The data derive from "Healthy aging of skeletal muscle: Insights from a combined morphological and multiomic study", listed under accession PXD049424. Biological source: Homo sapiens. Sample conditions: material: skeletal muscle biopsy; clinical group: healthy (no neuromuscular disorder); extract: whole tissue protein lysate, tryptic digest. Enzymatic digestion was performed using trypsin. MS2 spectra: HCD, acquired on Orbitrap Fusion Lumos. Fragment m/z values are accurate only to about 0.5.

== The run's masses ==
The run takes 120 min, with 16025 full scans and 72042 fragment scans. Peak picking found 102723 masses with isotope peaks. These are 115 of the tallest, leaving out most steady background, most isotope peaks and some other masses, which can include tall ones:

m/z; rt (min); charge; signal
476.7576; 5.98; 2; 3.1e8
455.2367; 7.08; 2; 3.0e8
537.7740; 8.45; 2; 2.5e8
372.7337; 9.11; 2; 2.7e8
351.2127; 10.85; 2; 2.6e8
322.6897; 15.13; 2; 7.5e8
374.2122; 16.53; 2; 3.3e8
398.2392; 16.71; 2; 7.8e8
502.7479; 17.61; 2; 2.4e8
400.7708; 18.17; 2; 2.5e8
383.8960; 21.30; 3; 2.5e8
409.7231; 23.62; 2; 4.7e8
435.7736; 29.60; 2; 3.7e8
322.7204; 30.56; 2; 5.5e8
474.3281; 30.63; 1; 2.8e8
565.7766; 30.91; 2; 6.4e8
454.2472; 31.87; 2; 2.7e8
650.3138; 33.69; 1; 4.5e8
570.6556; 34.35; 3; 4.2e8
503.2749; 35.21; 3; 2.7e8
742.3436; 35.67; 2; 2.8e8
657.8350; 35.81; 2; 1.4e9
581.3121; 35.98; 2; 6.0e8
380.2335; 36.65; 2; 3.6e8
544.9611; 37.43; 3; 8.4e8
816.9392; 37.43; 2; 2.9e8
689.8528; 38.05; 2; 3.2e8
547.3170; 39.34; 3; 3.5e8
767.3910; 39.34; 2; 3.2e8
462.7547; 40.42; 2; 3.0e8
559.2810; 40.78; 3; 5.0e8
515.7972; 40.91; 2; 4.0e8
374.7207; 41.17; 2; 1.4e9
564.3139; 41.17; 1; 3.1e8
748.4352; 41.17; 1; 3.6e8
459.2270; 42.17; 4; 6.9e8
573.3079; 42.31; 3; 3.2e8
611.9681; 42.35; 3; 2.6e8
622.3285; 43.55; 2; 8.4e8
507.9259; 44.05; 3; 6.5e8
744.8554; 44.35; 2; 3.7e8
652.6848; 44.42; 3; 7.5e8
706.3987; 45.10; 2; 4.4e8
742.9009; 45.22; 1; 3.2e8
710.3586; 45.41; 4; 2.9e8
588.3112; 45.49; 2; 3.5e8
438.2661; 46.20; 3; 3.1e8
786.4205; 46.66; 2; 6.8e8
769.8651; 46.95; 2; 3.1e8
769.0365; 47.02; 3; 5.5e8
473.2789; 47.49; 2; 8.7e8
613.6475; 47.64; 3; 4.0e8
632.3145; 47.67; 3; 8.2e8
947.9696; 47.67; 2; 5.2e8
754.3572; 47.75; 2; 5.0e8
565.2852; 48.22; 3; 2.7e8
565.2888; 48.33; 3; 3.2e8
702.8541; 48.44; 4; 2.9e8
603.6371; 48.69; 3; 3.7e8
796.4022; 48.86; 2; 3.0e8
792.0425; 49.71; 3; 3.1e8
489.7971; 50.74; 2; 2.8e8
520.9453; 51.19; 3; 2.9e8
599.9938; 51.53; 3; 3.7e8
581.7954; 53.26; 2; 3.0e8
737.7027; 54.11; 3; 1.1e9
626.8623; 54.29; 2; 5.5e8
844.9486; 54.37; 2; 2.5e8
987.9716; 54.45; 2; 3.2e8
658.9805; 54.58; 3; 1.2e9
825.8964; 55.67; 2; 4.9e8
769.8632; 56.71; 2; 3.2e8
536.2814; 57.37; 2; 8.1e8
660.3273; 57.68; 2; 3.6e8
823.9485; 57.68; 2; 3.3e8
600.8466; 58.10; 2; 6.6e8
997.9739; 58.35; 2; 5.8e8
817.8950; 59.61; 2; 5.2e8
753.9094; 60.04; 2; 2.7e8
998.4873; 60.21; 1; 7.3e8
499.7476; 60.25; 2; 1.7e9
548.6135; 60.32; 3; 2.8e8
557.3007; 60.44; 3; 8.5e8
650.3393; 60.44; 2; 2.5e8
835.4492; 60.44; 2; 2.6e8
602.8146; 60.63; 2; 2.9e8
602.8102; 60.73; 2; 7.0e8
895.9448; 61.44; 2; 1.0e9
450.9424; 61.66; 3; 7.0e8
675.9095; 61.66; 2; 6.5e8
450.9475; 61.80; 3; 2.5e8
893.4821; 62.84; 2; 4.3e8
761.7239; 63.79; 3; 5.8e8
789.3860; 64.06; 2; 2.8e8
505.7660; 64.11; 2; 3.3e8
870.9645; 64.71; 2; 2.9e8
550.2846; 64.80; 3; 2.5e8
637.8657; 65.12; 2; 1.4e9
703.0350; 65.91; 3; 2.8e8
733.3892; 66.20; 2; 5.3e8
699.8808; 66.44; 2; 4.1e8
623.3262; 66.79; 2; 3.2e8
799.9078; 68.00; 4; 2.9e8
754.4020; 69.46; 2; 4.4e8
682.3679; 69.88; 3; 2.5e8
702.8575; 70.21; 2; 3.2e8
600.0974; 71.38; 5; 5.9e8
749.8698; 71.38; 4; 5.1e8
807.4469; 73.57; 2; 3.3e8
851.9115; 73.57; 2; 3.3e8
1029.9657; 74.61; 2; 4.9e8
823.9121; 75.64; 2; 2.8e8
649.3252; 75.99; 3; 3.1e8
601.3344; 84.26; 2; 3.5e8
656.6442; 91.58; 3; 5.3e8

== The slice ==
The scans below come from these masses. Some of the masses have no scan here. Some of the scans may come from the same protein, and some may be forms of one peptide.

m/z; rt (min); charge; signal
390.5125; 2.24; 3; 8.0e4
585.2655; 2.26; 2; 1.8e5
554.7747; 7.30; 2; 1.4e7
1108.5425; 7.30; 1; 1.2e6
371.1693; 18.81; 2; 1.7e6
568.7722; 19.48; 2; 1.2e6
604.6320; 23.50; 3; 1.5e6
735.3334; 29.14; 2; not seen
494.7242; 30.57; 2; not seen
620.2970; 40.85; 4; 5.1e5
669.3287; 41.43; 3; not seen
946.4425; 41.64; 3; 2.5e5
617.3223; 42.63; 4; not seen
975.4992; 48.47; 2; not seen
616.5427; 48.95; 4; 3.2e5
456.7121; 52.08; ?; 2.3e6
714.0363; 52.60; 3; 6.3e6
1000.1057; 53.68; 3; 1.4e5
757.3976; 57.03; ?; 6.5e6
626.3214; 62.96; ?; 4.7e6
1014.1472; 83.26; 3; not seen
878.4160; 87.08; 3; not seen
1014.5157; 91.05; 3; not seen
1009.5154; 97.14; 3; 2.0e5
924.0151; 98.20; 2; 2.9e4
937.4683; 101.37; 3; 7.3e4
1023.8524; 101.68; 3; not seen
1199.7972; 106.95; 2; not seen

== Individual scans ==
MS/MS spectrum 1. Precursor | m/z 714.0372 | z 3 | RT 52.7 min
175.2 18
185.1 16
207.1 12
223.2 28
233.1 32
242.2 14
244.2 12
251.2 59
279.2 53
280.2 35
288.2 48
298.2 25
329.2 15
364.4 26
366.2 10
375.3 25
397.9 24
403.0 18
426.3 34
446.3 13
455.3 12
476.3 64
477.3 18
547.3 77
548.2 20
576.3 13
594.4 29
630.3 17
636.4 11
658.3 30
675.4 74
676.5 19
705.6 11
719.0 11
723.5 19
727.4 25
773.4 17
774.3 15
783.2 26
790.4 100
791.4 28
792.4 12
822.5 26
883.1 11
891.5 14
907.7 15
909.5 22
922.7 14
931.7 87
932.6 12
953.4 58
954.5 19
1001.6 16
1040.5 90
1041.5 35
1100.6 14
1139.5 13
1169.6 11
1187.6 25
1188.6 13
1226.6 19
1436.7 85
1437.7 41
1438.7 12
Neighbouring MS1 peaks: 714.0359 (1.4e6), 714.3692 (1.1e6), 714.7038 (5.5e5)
Candidates, best first:
1. YDPSLKPLSVSYDQATSLR (prob. 99%)
Source protein: Carbonic anhydrase 2 (CA2, P00918)
Ion assignments:
y1+	175.2
y2+	288.2
y3+	375.3
y4+	476.3
y5+	547.3
y6+	675.4
y7+	790.4
y8+	953.4
y9+	1040.5
y10+	1139.5
y11+	1226.6
y13+	1436.7
y13++	719.0
y14++	783.2
y16++	883.1
y17++	931.7
b2+	279.2
b5+	576.3
b9+	1001.6
b10+	1100.6
b11+	1187.6
b11++	594.4
y6-NH3+	658.3
y17-H2O++	922.7
b11-H2O+	1169.6
a2+	251.2
y7-NH3+ or a7+	773.4
y4+ 13C	477.3
y5+ 13C	548.2
y6+ 13C	676.5
y7+ 13C	791.4
y8+ 13C	954.5
y9+ 13C	1041.5
b11+ 13C	1188.6
y13+ 13C	1437.7

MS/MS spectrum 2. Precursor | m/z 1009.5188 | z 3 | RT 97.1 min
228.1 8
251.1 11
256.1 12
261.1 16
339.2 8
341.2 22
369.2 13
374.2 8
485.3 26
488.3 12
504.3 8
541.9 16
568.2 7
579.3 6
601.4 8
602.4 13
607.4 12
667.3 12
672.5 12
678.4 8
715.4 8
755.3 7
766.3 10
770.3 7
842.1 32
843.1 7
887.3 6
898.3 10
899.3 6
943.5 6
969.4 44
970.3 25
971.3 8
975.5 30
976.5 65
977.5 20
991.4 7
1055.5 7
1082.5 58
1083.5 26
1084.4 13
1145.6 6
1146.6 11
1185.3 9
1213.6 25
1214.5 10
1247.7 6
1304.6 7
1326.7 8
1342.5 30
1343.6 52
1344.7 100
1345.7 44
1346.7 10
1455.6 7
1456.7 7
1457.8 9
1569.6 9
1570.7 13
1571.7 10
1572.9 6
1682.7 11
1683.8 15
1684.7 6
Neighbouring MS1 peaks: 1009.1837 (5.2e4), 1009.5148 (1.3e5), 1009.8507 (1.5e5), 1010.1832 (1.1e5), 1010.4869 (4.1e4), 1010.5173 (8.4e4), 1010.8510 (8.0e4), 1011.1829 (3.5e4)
Candidates, best first:
1. HLEGMSDQAIMELNLPTGIPIVYELN[Deamidated]K (prob. 40%)
Source protein: Phosphoglycerate mutase 2 (PGAM2, P15259), if the peptide is right
Ion assignments:
y4+	504.3
y5+	667.3
y6+	766.3
y8+	976.5
y10+	1146.6
y11+	1247.7
y12+	1344.7
y13+	1457.8
b2+	251.1
b5+	568.2
b7+	770.3
b8+	898.3
b9++	485.3
b10+	1082.5
b10++	541.9
b11+	1213.6
b11++	607.4
b12+	1342.5
b13+	1455.6
b14+	1569.6
b15+	1682.7
b15++	842.1
b9+ or b18++	969.4
b8+ 13C	899.3
y8+ 13C	977.5
b10+ 13C	1083.5
b11+ 13C	1214.5
y12+ 13C	1345.7
b13+ 13C	1456.7

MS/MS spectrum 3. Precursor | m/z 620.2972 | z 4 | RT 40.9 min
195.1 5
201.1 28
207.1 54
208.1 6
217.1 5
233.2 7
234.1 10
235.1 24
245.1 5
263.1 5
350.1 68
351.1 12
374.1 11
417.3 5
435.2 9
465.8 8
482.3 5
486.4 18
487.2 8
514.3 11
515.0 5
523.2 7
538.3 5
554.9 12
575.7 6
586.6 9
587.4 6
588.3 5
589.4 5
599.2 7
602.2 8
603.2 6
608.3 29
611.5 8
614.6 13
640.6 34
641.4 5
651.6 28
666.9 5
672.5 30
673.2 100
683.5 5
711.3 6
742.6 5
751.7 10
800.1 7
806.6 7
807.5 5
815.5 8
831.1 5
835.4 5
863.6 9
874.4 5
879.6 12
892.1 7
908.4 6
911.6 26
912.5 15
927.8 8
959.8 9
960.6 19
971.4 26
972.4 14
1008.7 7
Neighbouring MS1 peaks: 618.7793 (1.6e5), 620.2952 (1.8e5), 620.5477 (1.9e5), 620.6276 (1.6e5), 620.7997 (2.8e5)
Candidates, best first:
1. SFDIPPPPM[Oxidation]DEKHPYYNSISK (prob. 98%)
Source protein: Phosphoglycerate mutase 2 (PGAM2, P15259)
Ion assignments:
y2+	234.1
y6+	711.3
y7+	874.4
y8+	971.4
y8++	486.4
y9++	554.9
y11++	683.5
y15++	911.6
y15+++	608.3
y16++	959.8
y16+++	640.6
y17++	1008.7
b2+	235.1
b3+	350.1
a2+	207.1
a4+	435.2
b3+ 13C	351.1
y8+ 13C	972.4

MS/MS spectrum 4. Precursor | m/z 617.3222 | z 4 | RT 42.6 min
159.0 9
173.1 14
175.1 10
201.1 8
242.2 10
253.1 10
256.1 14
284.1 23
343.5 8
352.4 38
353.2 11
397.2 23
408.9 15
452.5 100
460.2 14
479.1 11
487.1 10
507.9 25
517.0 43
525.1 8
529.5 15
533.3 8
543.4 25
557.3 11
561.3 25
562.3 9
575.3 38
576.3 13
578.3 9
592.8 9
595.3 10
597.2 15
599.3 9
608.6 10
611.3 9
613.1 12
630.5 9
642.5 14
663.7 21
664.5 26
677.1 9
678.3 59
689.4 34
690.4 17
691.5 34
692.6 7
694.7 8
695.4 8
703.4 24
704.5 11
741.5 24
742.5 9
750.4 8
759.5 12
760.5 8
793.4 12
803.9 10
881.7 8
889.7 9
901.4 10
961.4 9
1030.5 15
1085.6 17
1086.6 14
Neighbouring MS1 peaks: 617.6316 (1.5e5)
Candidates, best first:
1. RYAGLKPGELPTC[Trioxidation]ESLKDTIAR (prob. 85%)
Source protein: Phosphoglycerate mutase 2 (PGAM2, P15259)
Ion assignments:
y1+	175.1
y4+	460.2
y5+	575.3
y6+	703.4
y6++	352.4
y7++	408.9
y8++	452.5
y9++	517.0
y12++	691.5
y16++	889.7
b5+	561.3
b6+	689.4
b9++	487.1
b10+	1085.6
b10++	543.4
b12++	642.5
y5-H2O+	557.3
a5+	533.3
prec-H2O++++	613.1
b5+ 13C	562.3
y5+ 13C	576.3
b6+ 13C	690.4
y6+ 13C	704.5
b10+ 13C	1086.6

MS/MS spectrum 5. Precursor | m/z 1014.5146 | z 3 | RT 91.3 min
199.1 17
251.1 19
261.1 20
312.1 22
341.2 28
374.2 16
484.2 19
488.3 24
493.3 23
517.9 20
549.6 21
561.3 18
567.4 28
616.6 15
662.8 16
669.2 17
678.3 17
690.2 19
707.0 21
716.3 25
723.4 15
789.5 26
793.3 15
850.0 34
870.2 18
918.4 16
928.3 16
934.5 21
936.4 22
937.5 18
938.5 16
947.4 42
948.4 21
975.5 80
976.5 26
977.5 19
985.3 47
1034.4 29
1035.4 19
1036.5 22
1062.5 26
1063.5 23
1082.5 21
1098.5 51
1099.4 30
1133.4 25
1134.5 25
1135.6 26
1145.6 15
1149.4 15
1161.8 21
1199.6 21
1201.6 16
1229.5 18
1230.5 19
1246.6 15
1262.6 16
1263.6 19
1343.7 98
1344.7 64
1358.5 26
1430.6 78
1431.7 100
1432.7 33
Candidates, best first:
1. HLEGM[Oxidation]SDQAIMELNLPTGIPIVYELNK (prob. 99%)
Source protein: Phosphoglycerate mutase 2 (PGAM2, P15259)
Ion assignments:
y2+	261.1
y3+	374.2
y8+	975.5
y8++	488.3
y10+	1145.6
y11+	1246.6
y12+	1343.7
b2+	251.1
b9+	985.3
b9++	493.3
b10+	1098.5
b11+	1229.5
b12+	1358.5
b14++	793.3
b15++	850.0
b20++	1082.5
y8+ 13C	976.5
b10+ 13C	1099.4
y12+ 13C	1344.7

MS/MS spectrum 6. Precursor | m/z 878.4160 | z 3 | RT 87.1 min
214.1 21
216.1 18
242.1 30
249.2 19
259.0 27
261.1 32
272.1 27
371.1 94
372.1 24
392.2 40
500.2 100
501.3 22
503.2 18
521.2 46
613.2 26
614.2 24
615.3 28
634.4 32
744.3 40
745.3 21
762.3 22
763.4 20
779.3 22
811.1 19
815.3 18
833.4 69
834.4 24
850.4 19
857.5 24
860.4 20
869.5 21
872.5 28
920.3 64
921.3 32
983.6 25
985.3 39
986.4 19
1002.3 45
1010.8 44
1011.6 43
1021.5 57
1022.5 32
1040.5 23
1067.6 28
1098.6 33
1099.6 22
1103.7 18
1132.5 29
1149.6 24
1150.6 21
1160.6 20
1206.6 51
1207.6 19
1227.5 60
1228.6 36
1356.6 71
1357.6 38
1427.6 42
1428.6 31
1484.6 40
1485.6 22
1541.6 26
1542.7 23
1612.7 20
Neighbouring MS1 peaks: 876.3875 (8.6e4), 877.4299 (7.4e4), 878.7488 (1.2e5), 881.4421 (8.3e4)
Candidates, best first:
1. ELEELSERLEEAGGASAGQREGC[Carbamidomethyl]R (prob. 98%)
Source protein: Myosin-7B (MYH7B, A7E2Y1)
Ion assignments:
y3+	392.2
y4+	521.2
y4++	261.1
y19++	1010.8
b10++	615.3
y4-H2O+	503.2
y16-H2O++	815.3
prec-H2O+++	872.5

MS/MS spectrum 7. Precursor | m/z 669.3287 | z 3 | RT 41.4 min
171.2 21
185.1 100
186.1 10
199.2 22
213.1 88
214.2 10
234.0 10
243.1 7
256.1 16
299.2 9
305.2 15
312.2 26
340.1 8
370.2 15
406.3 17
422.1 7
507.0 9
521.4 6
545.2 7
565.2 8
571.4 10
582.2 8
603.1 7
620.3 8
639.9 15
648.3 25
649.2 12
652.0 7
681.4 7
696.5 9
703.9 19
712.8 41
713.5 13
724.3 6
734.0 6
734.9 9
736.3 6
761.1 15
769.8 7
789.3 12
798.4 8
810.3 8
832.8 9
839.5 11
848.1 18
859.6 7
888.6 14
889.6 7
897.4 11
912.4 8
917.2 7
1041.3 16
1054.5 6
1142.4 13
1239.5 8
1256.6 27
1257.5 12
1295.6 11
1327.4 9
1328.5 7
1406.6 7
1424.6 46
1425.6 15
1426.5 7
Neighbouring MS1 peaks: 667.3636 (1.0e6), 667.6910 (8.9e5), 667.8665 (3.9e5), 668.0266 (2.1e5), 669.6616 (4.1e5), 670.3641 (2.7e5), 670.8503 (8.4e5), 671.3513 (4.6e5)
Candidates, best first:
1. VIVVGNPANTNC[Glutathione]LTASK (prob. 85%)
Source protein: Malate dehydrogenase, cytoplasmic (MDH1, P40925)
Ion assignments:
y2+	234.0
y3+	305.2
y4+	406.3
y7+	1041.3
y7++	521.4
y8+	1142.4
y9+	1256.6
y10+	1327.4
y11+	1424.6
y11++	712.8
y12++	769.8
y13++	798.4
y14++	848.1
y15++	897.4
b2+	213.1
b3+	312.2
b6+	582.2
y9-NH3+	1239.5
y11-H2O+	1406.6
y11-H2O++	703.9
y13-H2O++	789.3
y15-H2O++	888.6
b6-NH3+	565.2
a2+	185.1
y9+ 13C	1257.5
y10+ 13C	1328.5
y11+ 13C	1425.6

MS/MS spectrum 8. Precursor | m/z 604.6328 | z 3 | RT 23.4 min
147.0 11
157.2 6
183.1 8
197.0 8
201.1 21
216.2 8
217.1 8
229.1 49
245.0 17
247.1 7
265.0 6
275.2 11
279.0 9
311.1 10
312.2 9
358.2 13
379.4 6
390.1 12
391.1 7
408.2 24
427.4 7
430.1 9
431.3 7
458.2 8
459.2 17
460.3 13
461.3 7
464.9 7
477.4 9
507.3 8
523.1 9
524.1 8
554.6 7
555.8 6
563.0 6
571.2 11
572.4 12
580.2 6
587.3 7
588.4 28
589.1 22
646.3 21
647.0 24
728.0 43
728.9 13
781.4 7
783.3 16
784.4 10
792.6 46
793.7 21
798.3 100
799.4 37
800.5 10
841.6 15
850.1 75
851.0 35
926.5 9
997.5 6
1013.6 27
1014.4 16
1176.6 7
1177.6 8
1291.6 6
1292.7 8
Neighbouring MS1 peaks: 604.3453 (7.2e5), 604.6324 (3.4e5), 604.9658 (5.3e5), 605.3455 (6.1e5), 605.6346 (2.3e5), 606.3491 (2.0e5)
Candidates, best first:
1. IDEYDYSKPIQGQQK (prob. 99%)
Source protein: Succinate dehydrogenase [ubiquinone] flavoprotein subunit, mitochondrial (SDHA, P31040)
Ion assignments:
y1+	147.0
y2+	275.2
y4+	460.3
y5+	588.4
y7+	798.3
y8+	926.5
y9+	1013.6
y9++	507.3
y10+	1176.6
y10++	589.1
y11+	1291.6
y11++	646.3
y12++	728.0
y13++	792.6
y14++	850.1
b2+	229.1
b3+	358.2
y5-NH3+	571.2
b8-NH3+	997.5
a2+	201.1

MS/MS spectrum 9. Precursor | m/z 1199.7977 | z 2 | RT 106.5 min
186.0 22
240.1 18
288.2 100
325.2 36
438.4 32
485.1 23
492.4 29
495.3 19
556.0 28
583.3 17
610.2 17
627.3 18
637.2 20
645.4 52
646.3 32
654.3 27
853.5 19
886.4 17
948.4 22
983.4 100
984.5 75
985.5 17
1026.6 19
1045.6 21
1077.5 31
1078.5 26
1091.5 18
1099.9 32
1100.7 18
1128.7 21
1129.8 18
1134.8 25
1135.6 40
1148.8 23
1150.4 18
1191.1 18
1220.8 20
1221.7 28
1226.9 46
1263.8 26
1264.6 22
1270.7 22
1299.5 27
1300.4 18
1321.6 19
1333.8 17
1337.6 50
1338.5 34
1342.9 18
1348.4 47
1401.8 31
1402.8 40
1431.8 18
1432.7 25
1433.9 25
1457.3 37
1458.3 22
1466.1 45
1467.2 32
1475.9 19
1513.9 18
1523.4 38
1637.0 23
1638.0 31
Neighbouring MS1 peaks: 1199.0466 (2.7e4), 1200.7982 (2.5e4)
Candidates, best first: unassigned

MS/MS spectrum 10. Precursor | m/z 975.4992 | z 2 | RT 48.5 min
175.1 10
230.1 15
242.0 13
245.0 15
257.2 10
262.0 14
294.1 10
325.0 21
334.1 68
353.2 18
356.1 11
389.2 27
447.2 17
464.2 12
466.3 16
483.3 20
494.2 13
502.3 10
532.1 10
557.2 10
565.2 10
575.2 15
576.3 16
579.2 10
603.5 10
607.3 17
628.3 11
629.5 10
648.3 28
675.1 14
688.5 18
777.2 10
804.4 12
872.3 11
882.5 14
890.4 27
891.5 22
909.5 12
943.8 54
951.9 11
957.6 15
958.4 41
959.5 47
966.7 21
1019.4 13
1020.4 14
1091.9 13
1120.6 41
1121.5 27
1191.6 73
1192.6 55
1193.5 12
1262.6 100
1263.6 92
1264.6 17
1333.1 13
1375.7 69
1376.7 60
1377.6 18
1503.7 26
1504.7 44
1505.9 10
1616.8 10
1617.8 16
Candidates, best first:
1. SVM[Oxidation]LQIAATELEKEESR (prob. 99%)
Source protein: Troponin I, fast skeletal muscle (TNNI2, P48788)
Ion assignments:
y1+	175.1
y2+	262.0
y5+	648.3
y6+	777.2
y7+	890.4
y8+	1019.4
y9+	1120.6
y10+	1191.6
y11+	1262.6
y12+	1375.7
y13+	1503.7
y14+	1616.8
y15++	882.5
b3+	334.1
b4+	447.2
b5+	575.2
y2-NH3+	245.0
b5-H2O+	557.2
b6+ or y12++	688.5
prec-H2O++	966.7
y9+ 13C	1121.5
y10+ 13C	1192.6
y11+ 13C	1263.6
y12+ 13C	1376.7

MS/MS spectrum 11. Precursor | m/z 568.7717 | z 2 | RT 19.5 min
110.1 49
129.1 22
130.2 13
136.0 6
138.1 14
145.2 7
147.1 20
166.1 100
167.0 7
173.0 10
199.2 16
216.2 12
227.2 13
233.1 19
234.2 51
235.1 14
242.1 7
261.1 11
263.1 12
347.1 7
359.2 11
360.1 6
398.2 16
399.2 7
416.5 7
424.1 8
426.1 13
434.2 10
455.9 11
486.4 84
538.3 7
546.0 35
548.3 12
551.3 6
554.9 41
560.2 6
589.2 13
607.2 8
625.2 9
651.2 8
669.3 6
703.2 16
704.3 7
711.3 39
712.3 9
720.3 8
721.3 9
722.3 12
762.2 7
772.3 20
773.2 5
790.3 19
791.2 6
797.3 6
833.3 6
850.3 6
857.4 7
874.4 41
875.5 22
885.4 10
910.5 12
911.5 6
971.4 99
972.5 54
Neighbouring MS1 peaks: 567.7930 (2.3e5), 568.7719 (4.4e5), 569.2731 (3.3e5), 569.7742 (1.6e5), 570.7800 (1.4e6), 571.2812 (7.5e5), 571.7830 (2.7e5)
Relative to scan 3, this peptide measures about 1341.63 Da lighter. Recurring here: that scan's y2+, y6+, y7+, y8+ and y8++.
Candidates, best first:
1. [Formyl]-HPYYNSISK (prob. 85%)
Source protein: Phosphoglycerate mutase 2 (PGAM2, P15259)
Ion assignments:
y1+	147.1
y2+	234.2
y3+	347.1
y4+	434.2
y5+	548.3
y6+	711.3
y7+	874.4
y8+	971.4
y8++	486.4
b1+	166.1
b2+	263.1
b3+	426.1
b4+	589.2
b5+	703.2
b6+	790.3
y1-H2O+	129.1
y2-H2O+	216.2
y7-NH3+	857.4
b6-H2O+	772.3
b7-H2O+	885.4
a1+	138.1
a3+	398.2
a6+	762.2
imm(H)	110.1
imm(Y)	136.0
b5+ 13C	704.3
y6+ 13C	712.3
b6+ 13C	791.2
y7+ 13C	875.5
y8+ 13C	972.5

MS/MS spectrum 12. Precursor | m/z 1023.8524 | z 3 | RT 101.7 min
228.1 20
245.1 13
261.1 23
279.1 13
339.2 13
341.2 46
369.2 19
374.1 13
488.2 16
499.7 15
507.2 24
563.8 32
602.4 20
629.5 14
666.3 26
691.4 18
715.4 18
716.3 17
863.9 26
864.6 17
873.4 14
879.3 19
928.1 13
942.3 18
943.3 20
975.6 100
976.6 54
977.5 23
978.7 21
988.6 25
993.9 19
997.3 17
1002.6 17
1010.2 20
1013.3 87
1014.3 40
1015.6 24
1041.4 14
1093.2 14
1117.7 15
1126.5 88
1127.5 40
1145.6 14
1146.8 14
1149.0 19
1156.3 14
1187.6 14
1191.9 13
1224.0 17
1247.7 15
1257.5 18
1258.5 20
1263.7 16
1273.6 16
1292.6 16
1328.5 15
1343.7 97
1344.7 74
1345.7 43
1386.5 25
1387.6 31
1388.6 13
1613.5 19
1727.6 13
Relative to scan 5, the neutral mass is about 28.01 Da heavier. The peaks in common include scan 5's y2+, y3+, y8+, y8++, y10+ and y12+. Shifted by that mass, divided by the ion's charge: scan 5's b2+ to 279.1, b9+ to 1013.3, b9++ to 507.2, b10+ to 1126.5, b11+ to 1257.5.
Candidates, best first:
1. [Formyl]-HLEGM[Oxidation]SDQAIMELNLPTGIPIVYELNK (prob. 60%)
Source protein: Phosphoglycerate mutase 2 (PGAM2, P15259), if the peptide is right
Ion assignments:
y2+	261.1
y3+	374.1
y5+	666.3
y8+	975.6
y8++	488.2
y10+	1145.6
y12+	1343.7
b2+	279.1
b8+	942.3
b9+	1013.3
b9++	507.2
b10+	1126.5
b10++	563.8
b11+	1257.5
b11++	629.5
b12+	1386.5
b14+	1613.5
b15++	863.9
y8+ 13C	976.6
b9+ 13C	1014.3
b10+ 13C	1127.5
y12+ 13C	1344.7

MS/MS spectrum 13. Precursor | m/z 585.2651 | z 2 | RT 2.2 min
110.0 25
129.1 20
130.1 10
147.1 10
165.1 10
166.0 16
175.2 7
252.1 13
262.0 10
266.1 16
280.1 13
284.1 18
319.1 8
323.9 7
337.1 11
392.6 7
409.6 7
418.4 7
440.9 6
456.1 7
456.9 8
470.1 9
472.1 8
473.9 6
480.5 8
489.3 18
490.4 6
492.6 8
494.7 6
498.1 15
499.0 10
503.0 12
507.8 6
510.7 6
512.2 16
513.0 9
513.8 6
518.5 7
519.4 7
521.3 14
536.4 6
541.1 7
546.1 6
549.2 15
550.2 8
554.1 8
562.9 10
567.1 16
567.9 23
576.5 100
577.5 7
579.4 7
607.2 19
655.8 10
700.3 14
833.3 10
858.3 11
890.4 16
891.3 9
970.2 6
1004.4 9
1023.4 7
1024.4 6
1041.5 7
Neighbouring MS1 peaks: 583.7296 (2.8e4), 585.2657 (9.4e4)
Candidates, best first:
1. [Formyl]-HNGPEHWHK (prob. 85%)
Source protein: Carbonic anhydrase 2 (CA2, P00918)
Ion assignments:
y1+	147.1
y2+	284.1
y3+	470.1
y4+	607.2
y6+	833.3
y7+	890.4
y8+	1004.4
b1+	166.0
b2+	280.1
b3+	337.1
b6+	700.3
b8+	1023.4
b8++	512.2
y1-H2O+	129.1
y2-H2O+	266.1
b2-H2O+	262.0
b3-H2O+	319.1
b5-NH3+	546.1
a2+	252.1
a7+	858.3
prec-H2O++	576.5
imm(H)	110.0
y7+ 13C	891.3

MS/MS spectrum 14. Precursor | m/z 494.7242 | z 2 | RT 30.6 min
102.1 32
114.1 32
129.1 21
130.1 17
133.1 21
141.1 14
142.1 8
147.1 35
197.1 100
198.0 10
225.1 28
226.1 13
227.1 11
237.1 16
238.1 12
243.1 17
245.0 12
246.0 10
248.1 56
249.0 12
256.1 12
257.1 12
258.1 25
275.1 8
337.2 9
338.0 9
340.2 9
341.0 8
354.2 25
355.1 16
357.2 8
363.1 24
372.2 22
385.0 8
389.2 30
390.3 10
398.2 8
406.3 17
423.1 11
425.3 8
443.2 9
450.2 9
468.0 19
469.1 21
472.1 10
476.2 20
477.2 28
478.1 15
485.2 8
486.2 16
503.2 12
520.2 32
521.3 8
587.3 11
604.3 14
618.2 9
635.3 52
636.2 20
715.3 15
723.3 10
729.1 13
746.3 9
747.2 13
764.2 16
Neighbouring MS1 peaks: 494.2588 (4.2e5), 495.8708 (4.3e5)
Candidates, best first:
1. E[Dehydrated]LEDMNQK (prob. 75%)
2. ELE[Dehydrated]DMNQK (prob. 15%)
The site of the modification is ambiguous.
Source protein: Troponin I, fast skeletal muscle (TNNI2, P48788)
Ion assignments, taking the likeliest candidate:
y1+	147.1
y2+	275.1
y3+	389.2
y4+	520.2
y5+	635.3
y6+	764.2
b2+	225.1
b3+	354.2
y2-NH3+	258.1
y3-NH3+	372.2
y4-NH3+	503.2
y6-H2O+	746.3
a2+	197.1
y3+ 13C	390.3
y4+ 13C	521.3
y5+ 13C	636.2

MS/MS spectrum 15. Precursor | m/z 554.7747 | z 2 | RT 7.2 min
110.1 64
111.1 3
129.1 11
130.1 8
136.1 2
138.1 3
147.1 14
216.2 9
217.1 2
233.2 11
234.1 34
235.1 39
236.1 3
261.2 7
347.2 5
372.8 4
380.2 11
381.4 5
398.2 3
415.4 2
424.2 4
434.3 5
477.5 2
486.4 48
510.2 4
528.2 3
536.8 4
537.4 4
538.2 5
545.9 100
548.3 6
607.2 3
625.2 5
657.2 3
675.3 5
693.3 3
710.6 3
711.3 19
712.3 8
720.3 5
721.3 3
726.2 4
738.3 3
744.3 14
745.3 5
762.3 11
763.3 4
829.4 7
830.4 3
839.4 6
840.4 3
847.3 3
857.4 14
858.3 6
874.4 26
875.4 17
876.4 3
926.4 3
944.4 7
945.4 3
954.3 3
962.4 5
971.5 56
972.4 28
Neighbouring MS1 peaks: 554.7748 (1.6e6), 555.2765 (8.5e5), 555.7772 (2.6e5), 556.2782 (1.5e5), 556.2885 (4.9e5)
Against scan 11, the neutral mass is about 27.99 Da lighter. The peaks in common include that scan's y2+, y3+, y4+, y5+, y6+, y7+, y8+ and y8++. Moved by the same mass: scan 11's b2+ to 235.1, b3+ to 398.2, b5+ to 675.3, b6+ to 762.3.
Candidates, best first:
1. HPYYNSISK (prob. 99%)
Source protein: Phosphoglycerate mutase 2 (PGAM2, P15259)
Ion assignments:
y1+	147.1
y2+	234.1
y3+	347.2
y4+	434.3
y5+	548.3
y6+	711.3
y7+	874.4
y8+	971.5
y8++	486.4
b2+	235.1
b3+	398.2
b5+	675.3
b6+	762.3
b7+	875.4
b8+	962.4
y1-H2O+	129.1
y2-H2O+	216.2
y6-H2O+	693.3
b3-H2O+	380.2
b5-H2O+	657.2
b6-H2O+	744.3
b8-H2O+	944.4
b7-H2O+ or y7-NH3+	857.4
prec-H2O++	545.9
imm(Y)	136.1
y6+ 13C	712.3
b6+ 13C	763.3
b7+ 13C	876.4
y8+ 13C	972.4

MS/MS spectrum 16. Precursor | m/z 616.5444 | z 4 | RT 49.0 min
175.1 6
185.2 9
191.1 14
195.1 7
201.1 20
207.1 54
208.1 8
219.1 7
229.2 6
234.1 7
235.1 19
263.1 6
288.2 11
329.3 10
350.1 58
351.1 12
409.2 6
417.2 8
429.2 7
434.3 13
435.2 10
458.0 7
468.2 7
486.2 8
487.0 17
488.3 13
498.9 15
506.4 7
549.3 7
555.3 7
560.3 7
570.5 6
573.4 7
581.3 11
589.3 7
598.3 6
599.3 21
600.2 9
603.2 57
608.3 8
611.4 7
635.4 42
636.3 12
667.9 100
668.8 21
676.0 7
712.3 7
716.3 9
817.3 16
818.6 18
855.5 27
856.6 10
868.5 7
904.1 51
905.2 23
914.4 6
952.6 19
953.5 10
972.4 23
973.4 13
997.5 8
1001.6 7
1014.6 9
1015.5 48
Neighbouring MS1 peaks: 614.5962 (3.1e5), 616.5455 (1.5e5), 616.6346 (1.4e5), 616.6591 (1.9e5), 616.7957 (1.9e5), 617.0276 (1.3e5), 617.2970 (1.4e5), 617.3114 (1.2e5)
Relative to scan 3, this peptide measures about 15.01 Da lighter. Recurring here: scan 3's b2+, b3+, y2+ and y9++. Moved by the same mass, divided by the ion's charge: that scan's y15++ to 904.1, y15+++ to 603.2, y16++ to 952.6, y16+++ to 635.4.
Candidates, best first:
1. SFDIPPPPMDEKHPYYN[Deamidated]SISK (prob. 98%)
Source protein: Phosphoglycerate mutase 2 (PGAM2, P15259)
Ion assignments:
y2+	234.1
y4+	434.3
y6+	712.3
y8+	972.4
y8++	487.0
y9++	555.3
y14++	855.5
y15++	904.1
y15+++	603.2
y16++	952.6
y16+++	635.4
y17+++	667.9
b2+	235.1
b3+	350.1
b5+	560.3
b17++	1015.5
a2+	207.1
y3-H2O+ or b6++	329.3
b3+ 13C	351.1
y8+ 13C	973.4

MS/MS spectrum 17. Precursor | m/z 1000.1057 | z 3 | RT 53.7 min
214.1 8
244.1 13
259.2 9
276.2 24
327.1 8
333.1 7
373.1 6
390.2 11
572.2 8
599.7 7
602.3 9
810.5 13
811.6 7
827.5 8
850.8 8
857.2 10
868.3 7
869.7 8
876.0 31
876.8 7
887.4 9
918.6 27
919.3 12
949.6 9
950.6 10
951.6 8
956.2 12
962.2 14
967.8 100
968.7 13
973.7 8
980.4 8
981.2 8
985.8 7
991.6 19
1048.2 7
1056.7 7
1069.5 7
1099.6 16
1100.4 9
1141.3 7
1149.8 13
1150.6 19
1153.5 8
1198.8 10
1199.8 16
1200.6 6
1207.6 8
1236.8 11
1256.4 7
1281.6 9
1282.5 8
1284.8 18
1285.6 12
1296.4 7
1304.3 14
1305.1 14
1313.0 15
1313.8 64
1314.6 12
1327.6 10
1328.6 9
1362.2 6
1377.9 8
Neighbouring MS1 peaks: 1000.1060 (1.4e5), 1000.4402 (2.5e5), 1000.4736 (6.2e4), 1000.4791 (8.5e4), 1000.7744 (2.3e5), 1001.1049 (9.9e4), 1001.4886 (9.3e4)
Candidates, best first:
1. FKGPGDTSNFDDYEEEEIRVS[Phospho]INEK (prob. 95%)
Source protein: cAMP-dependent protein kinase catalytic subunit alpha (PRKACA, P17612)
Ion assignments:
y3+	390.2
y16++	1048.2
b3+	333.1
b5++	244.1
b6+	602.3
b12+	1281.6
y3-NH3+	373.1
y5-H3PO4+	572.2
y7-H3PO4+	827.5
y9-H3PO4+	1069.5
y11-H3PO4+	1327.6
y13-H3PO4++	810.5
y14-H3PO4++	868.3
y18-H3PO4++	1099.6
y20-H3PO4++	1207.6
b9-NH3+	887.4
b24-H3PO4++	1377.9
b2-NH3+ or y2-NH3+	259.2
y2+ or b2+	276.2
b23-H3PO4+++ or y23-H3PO4+++	876.0
y19++ or y10-H3PO4+	1198.8
y22-H3PO4++ or y21++	1284.8
b23-H3PO4++ or y23-H3PO4++	1313.0
prec-H3PO4+++	967.8
b12+ 13C	1282.5
y11-H3PO4+ 13C	1328.6

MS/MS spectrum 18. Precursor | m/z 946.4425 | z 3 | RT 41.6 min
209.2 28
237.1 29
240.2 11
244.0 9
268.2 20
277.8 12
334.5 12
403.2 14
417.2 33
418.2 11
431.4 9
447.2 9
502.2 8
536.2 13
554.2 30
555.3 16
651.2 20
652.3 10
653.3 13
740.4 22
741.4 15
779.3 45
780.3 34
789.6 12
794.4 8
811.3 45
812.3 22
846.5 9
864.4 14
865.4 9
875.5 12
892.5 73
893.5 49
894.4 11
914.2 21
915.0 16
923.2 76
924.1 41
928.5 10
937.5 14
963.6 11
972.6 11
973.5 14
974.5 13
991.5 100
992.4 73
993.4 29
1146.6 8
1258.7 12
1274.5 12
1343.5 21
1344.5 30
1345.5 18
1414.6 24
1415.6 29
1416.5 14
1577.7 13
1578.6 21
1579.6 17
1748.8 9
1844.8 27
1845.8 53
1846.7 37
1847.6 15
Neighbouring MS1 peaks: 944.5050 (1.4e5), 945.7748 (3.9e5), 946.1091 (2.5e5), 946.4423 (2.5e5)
Candidates, best first:
1. HVNGQDQIVPGLYACGEAACASVHGANR (prob. 99%)
Source protein: Succinate dehydrogenase [ubiquinone] flavoprotein subunit, mitochondrial (SDHA, P31040)
Ion assignments:
y4+	417.2
y5+	554.2
y5++	277.8
y6+	653.3
y7+	740.4
y8+	811.3
y18++	875.5
b2+	237.1
b5+	536.2
b6+	651.2
b7+	779.3
b8+	892.5
b9+	991.5
b12+	1258.7
y8-NH3+	794.4
b15-H2O++	789.6
a8+	864.4
a2+ or y4++	209.2
y20++ or b9-H2O+	973.5
y4+ 13C	418.2
b6+ 13C	652.3
y8+ 13C	812.3
b8+ 13C	893.5
b9+ 13C	992.4

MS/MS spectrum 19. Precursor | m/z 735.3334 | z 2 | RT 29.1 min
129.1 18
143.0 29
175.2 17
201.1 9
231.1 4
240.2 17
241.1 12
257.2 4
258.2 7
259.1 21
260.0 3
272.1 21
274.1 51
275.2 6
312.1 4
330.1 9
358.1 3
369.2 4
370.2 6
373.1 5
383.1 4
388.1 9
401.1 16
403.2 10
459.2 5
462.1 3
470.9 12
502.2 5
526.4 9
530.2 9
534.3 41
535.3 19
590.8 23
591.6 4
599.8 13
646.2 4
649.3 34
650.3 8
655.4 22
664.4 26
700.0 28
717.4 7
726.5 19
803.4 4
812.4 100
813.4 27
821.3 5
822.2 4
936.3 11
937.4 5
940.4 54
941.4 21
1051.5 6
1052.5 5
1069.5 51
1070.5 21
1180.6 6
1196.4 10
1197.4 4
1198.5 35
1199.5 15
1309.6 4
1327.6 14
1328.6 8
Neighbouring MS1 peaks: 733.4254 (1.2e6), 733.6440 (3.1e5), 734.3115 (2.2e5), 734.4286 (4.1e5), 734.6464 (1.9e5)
Candidates, best first:
1. AAEEEKYDMEVR (prob. 99%)
Source protein: Troponin I, fast skeletal muscle (TNNI2, P48788)
Ion assignments:
y1+	175.2
y2+	274.1
y3+	403.2
y4+	534.3
y5+	649.3
y6+	812.4
y7+	940.4
y7++	470.9
y8+	1069.5
y9+	1198.5
y9++	599.8
y10+	1327.6
y10++	664.4
y11++	700.0
b2+	143.0
b3+	272.1
b4+	401.1
b5+	530.2
b7+	821.3
b8+	936.3
b10+	1196.4
y2-NH3+	257.2
y8-H2O+	1051.5
y8-H2O++	526.4
y9-H2O+	1180.6
y10-H2O+	1309.6
y10-H2O++	655.4
b4-H2O+	383.1
b7-H2O+	803.4
a4+	373.1
a5+	502.2
prec-H2O++	726.5
y4+ 13C	535.3
y5+ 13C	650.3
y6+ 13C	813.4
b8+ 13C	937.4
y7+ 13C	941.4
y8-H2O+ 13C	1052.5
y8+ 13C	1070.5
b10+ 13C	1197.4
y9+ 13C	1199.5
y10+ 13C	1328.6

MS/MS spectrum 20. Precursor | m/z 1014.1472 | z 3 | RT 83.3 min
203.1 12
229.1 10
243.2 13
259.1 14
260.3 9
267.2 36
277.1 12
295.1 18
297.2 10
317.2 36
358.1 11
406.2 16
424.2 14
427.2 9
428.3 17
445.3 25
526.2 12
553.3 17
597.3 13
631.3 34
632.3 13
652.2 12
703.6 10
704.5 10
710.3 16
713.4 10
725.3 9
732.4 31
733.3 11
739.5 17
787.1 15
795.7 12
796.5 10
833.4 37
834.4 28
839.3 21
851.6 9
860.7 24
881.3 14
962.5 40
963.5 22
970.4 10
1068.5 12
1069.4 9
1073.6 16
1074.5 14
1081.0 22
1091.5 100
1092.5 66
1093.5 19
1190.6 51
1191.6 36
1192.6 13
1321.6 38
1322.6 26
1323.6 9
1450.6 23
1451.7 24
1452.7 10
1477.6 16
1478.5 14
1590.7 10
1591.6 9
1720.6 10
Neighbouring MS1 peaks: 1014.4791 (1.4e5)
Candidates, best first:
1. FFEEVNDPAKNDALEMVEETTWQGLK (prob. 99%)
Source protein: Very long-chain specific acyl-CoA dehydrogenase, mitochondrial (ACADVL, P49748)
Ion assignments:
y3+	317.2
y4+	445.3
y5+	631.3
y6+	732.4
y7+	833.4
y8+	962.5
y9+	1091.5
y10+	1190.6
y11+	1321.6
y12+	1450.6
y19++	1081.0
b2+	295.1
b3+	424.2
b4+	553.3
b5+	652.2
b7+	881.3
b13+	1477.6
b13++	739.5
b14+	1590.7
b15++	860.7
y2-NH3+	243.2
y4-H2O+	427.2
y4-NH3+	428.3
y9-H2O+	1073.6
b3-H2O+	406.2
b14-H2O++	787.1
a2+	267.2
b2-H2O+ or b4++	277.1
y5+ 13C	632.3
y6+ 13C	733.3
y8+ 13C	963.5
y9+ 13C	1092.5
y10+ 13C	1191.6
y11+ 13C	1322.6
y12+ 13C	1451.7
b13+ 13C	1478.5
b14+ 13C	1591.6

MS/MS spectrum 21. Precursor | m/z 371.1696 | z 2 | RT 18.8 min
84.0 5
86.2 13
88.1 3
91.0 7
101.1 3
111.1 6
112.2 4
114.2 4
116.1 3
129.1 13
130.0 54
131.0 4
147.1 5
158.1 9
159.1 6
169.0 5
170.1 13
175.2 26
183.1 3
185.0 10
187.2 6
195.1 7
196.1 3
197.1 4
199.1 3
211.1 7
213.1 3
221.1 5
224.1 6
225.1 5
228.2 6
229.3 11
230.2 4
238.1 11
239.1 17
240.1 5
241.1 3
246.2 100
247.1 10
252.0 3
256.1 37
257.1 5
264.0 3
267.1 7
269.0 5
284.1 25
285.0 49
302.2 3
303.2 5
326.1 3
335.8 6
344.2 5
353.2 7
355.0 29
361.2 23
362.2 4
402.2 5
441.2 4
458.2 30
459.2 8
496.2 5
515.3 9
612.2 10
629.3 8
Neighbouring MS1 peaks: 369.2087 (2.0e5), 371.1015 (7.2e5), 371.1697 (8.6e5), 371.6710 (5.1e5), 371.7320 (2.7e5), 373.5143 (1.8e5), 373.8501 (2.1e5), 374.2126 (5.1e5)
Candidates, best first:
1. EGDHGAR (prob. 90%)
Source protein: Complement C3 (C3, P01024)
Ion assignments:
y1+	175.2
y2+	246.2
y3+	303.2
y6+	612.2
b2+	187.2
b3+	302.2
b5+	496.2
y1-NH3+	158.1
y2-H2O+	228.2
y2-NH3+	229.3
b2-H2O+	169.0
b3-H2O+	284.1

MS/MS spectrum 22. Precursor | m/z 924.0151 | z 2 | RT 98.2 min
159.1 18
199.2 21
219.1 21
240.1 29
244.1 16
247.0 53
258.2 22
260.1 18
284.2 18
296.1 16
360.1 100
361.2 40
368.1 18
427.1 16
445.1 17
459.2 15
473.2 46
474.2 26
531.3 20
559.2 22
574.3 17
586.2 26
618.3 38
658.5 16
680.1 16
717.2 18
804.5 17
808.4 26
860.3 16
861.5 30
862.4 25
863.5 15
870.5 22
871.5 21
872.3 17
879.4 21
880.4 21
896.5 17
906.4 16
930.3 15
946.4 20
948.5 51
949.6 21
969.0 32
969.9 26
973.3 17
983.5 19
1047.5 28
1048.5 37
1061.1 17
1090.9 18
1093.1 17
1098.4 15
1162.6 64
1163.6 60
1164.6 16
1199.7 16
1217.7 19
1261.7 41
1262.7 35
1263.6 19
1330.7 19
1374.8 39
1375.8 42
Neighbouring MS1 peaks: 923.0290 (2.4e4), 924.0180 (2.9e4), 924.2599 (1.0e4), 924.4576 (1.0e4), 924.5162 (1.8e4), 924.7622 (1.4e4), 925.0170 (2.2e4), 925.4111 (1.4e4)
Candidates, best first:
1. DMLILVDVSGSVSGLTLK (prob. 99%)
Source protein: Voltage-dependent calcium channel subunit alpha-2/delta-1 (CACNA2D1, P54289)
Ion assignments:
y2+	260.1
y5+	531.3
y6+	618.3
y8+	804.5
y9+	861.5
y10+	948.5
y11+	1047.5
y12+	1162.6
y13+	1261.7
y14+	1374.8
b2+	247.0
b3+	360.1
b4+	473.2
b5+	586.2
a2+	219.1
a4+	445.1
y10+ 13C	949.6
y13+ 13C	1262.7
y14+ 13C	1375.8

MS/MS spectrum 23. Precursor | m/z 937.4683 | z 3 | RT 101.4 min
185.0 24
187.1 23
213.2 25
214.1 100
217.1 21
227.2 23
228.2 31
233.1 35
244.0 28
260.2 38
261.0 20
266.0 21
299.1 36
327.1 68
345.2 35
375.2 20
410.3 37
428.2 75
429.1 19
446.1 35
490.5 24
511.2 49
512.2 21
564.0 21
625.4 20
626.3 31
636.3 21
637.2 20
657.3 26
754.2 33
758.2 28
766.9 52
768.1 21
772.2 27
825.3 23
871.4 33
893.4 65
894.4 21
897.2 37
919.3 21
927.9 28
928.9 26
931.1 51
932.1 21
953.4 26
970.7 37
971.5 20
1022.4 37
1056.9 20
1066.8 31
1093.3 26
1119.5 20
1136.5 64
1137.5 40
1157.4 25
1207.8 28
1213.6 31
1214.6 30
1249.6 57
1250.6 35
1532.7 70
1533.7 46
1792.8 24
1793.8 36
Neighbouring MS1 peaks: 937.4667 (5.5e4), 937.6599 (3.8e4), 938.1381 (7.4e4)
Candidates, best first: no reliable match

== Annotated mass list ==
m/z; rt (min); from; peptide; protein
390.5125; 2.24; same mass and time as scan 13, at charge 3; [Formyl]-HNGPEHWHK; CA2
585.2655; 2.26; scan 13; [Formyl]-HNGPEHWHK; CA2
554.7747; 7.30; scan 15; HPYYNSISK; PGAM2
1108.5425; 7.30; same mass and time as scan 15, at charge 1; HPYYNSISK; PGAM2
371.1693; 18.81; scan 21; EGDHGAR; C3
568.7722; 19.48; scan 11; [Formyl]-HPYYNSISK; PGAM2
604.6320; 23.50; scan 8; IDEYDYSKPIQGQQK; SDHA
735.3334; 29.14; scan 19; AAEEEKYDMEVR; TNNI2
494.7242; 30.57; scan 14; E[Dehydrated]LEDMNQK (site uncertain); TNNI2
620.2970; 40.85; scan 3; SFDIPPPPM[Oxidation]DEKHPYYNSISK; PGAM2
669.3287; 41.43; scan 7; VIVVGNPANTNC[Glutathione]LTASK; MDH1
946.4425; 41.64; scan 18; HVNGQDQIVPGLYACGEAACASVHGANR; SDHA
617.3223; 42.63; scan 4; RYAGLKPGELPTC[Trioxidation]ESLKDTIAR; PGAM2
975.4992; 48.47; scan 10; SVM[Oxidation]LQIAATELEKEESR; TNNI2
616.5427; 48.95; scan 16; SFDIPPPPMDEKHPYYN[Deamidated]SISK; PGAM2
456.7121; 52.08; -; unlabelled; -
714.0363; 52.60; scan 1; YDPSLKPLSVSYDQATSLR; CA2
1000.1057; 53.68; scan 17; FKGPGDTSNFDDYEEEEIRVS[Phospho]INEK; PRKACA
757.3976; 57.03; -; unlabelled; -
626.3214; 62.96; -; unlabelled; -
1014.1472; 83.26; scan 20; FFEEVNDPAKNDALEMVEETTWQGLK; ACADVL
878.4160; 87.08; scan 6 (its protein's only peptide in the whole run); ELEELSERLEEAGGASAGQREGC[Carbamidomethyl]R; MYH7B (rests on one peptide)
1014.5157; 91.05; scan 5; HLEGM[Oxidation]SDQAIMELNLPTGIPIVYELNK; PGAM2
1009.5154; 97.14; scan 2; HLEGMSDQAIMELNLPTGIPIVYELN[Deamidated]K (only a guess); PGAM2, if the peptide is right
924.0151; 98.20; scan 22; DMLILVDVSGSVSGLTLK; CACNA2D1
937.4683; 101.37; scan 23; unlabelled; -
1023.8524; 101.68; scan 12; [Formyl]-HLEGM[Oxidation]SDQAIMELNLPTGIPIVYELNK (uncertain); PGAM2, if the peptide is right
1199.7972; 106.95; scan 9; unlabelled; -

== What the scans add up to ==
- Scans 1 and 13: 2 peptides of Carbonic anhydrase 2 (CA2, P00918). These scans cover residues 10-18 and 40-58 of its 260 residues.
- Scans 3, 4, 5, 11, 15 and 16: 4 peptides of Phosphoglycerate mutase 2 (PGAM2, P15259). These scans cover residues 118-138, 141-162 and 196-222 of its 253 residues. Scans 2 and 12 may belong here too.
- Scans 8 and 18: 2 peptides of Succinate dehydrogenase [ubiquinone] flavoprotein subunit, mitochondrial (SDHA, P31040). These scans cover residues 424-451 and 601-615 of its 664 residues.
- Scans 10, 14 and 19: 3 peptides of Troponin I, fast skeletal muscle (TNNI2, P48788). These scans cover residues 20-36, 74-85 and 92-99 of its 182 residues.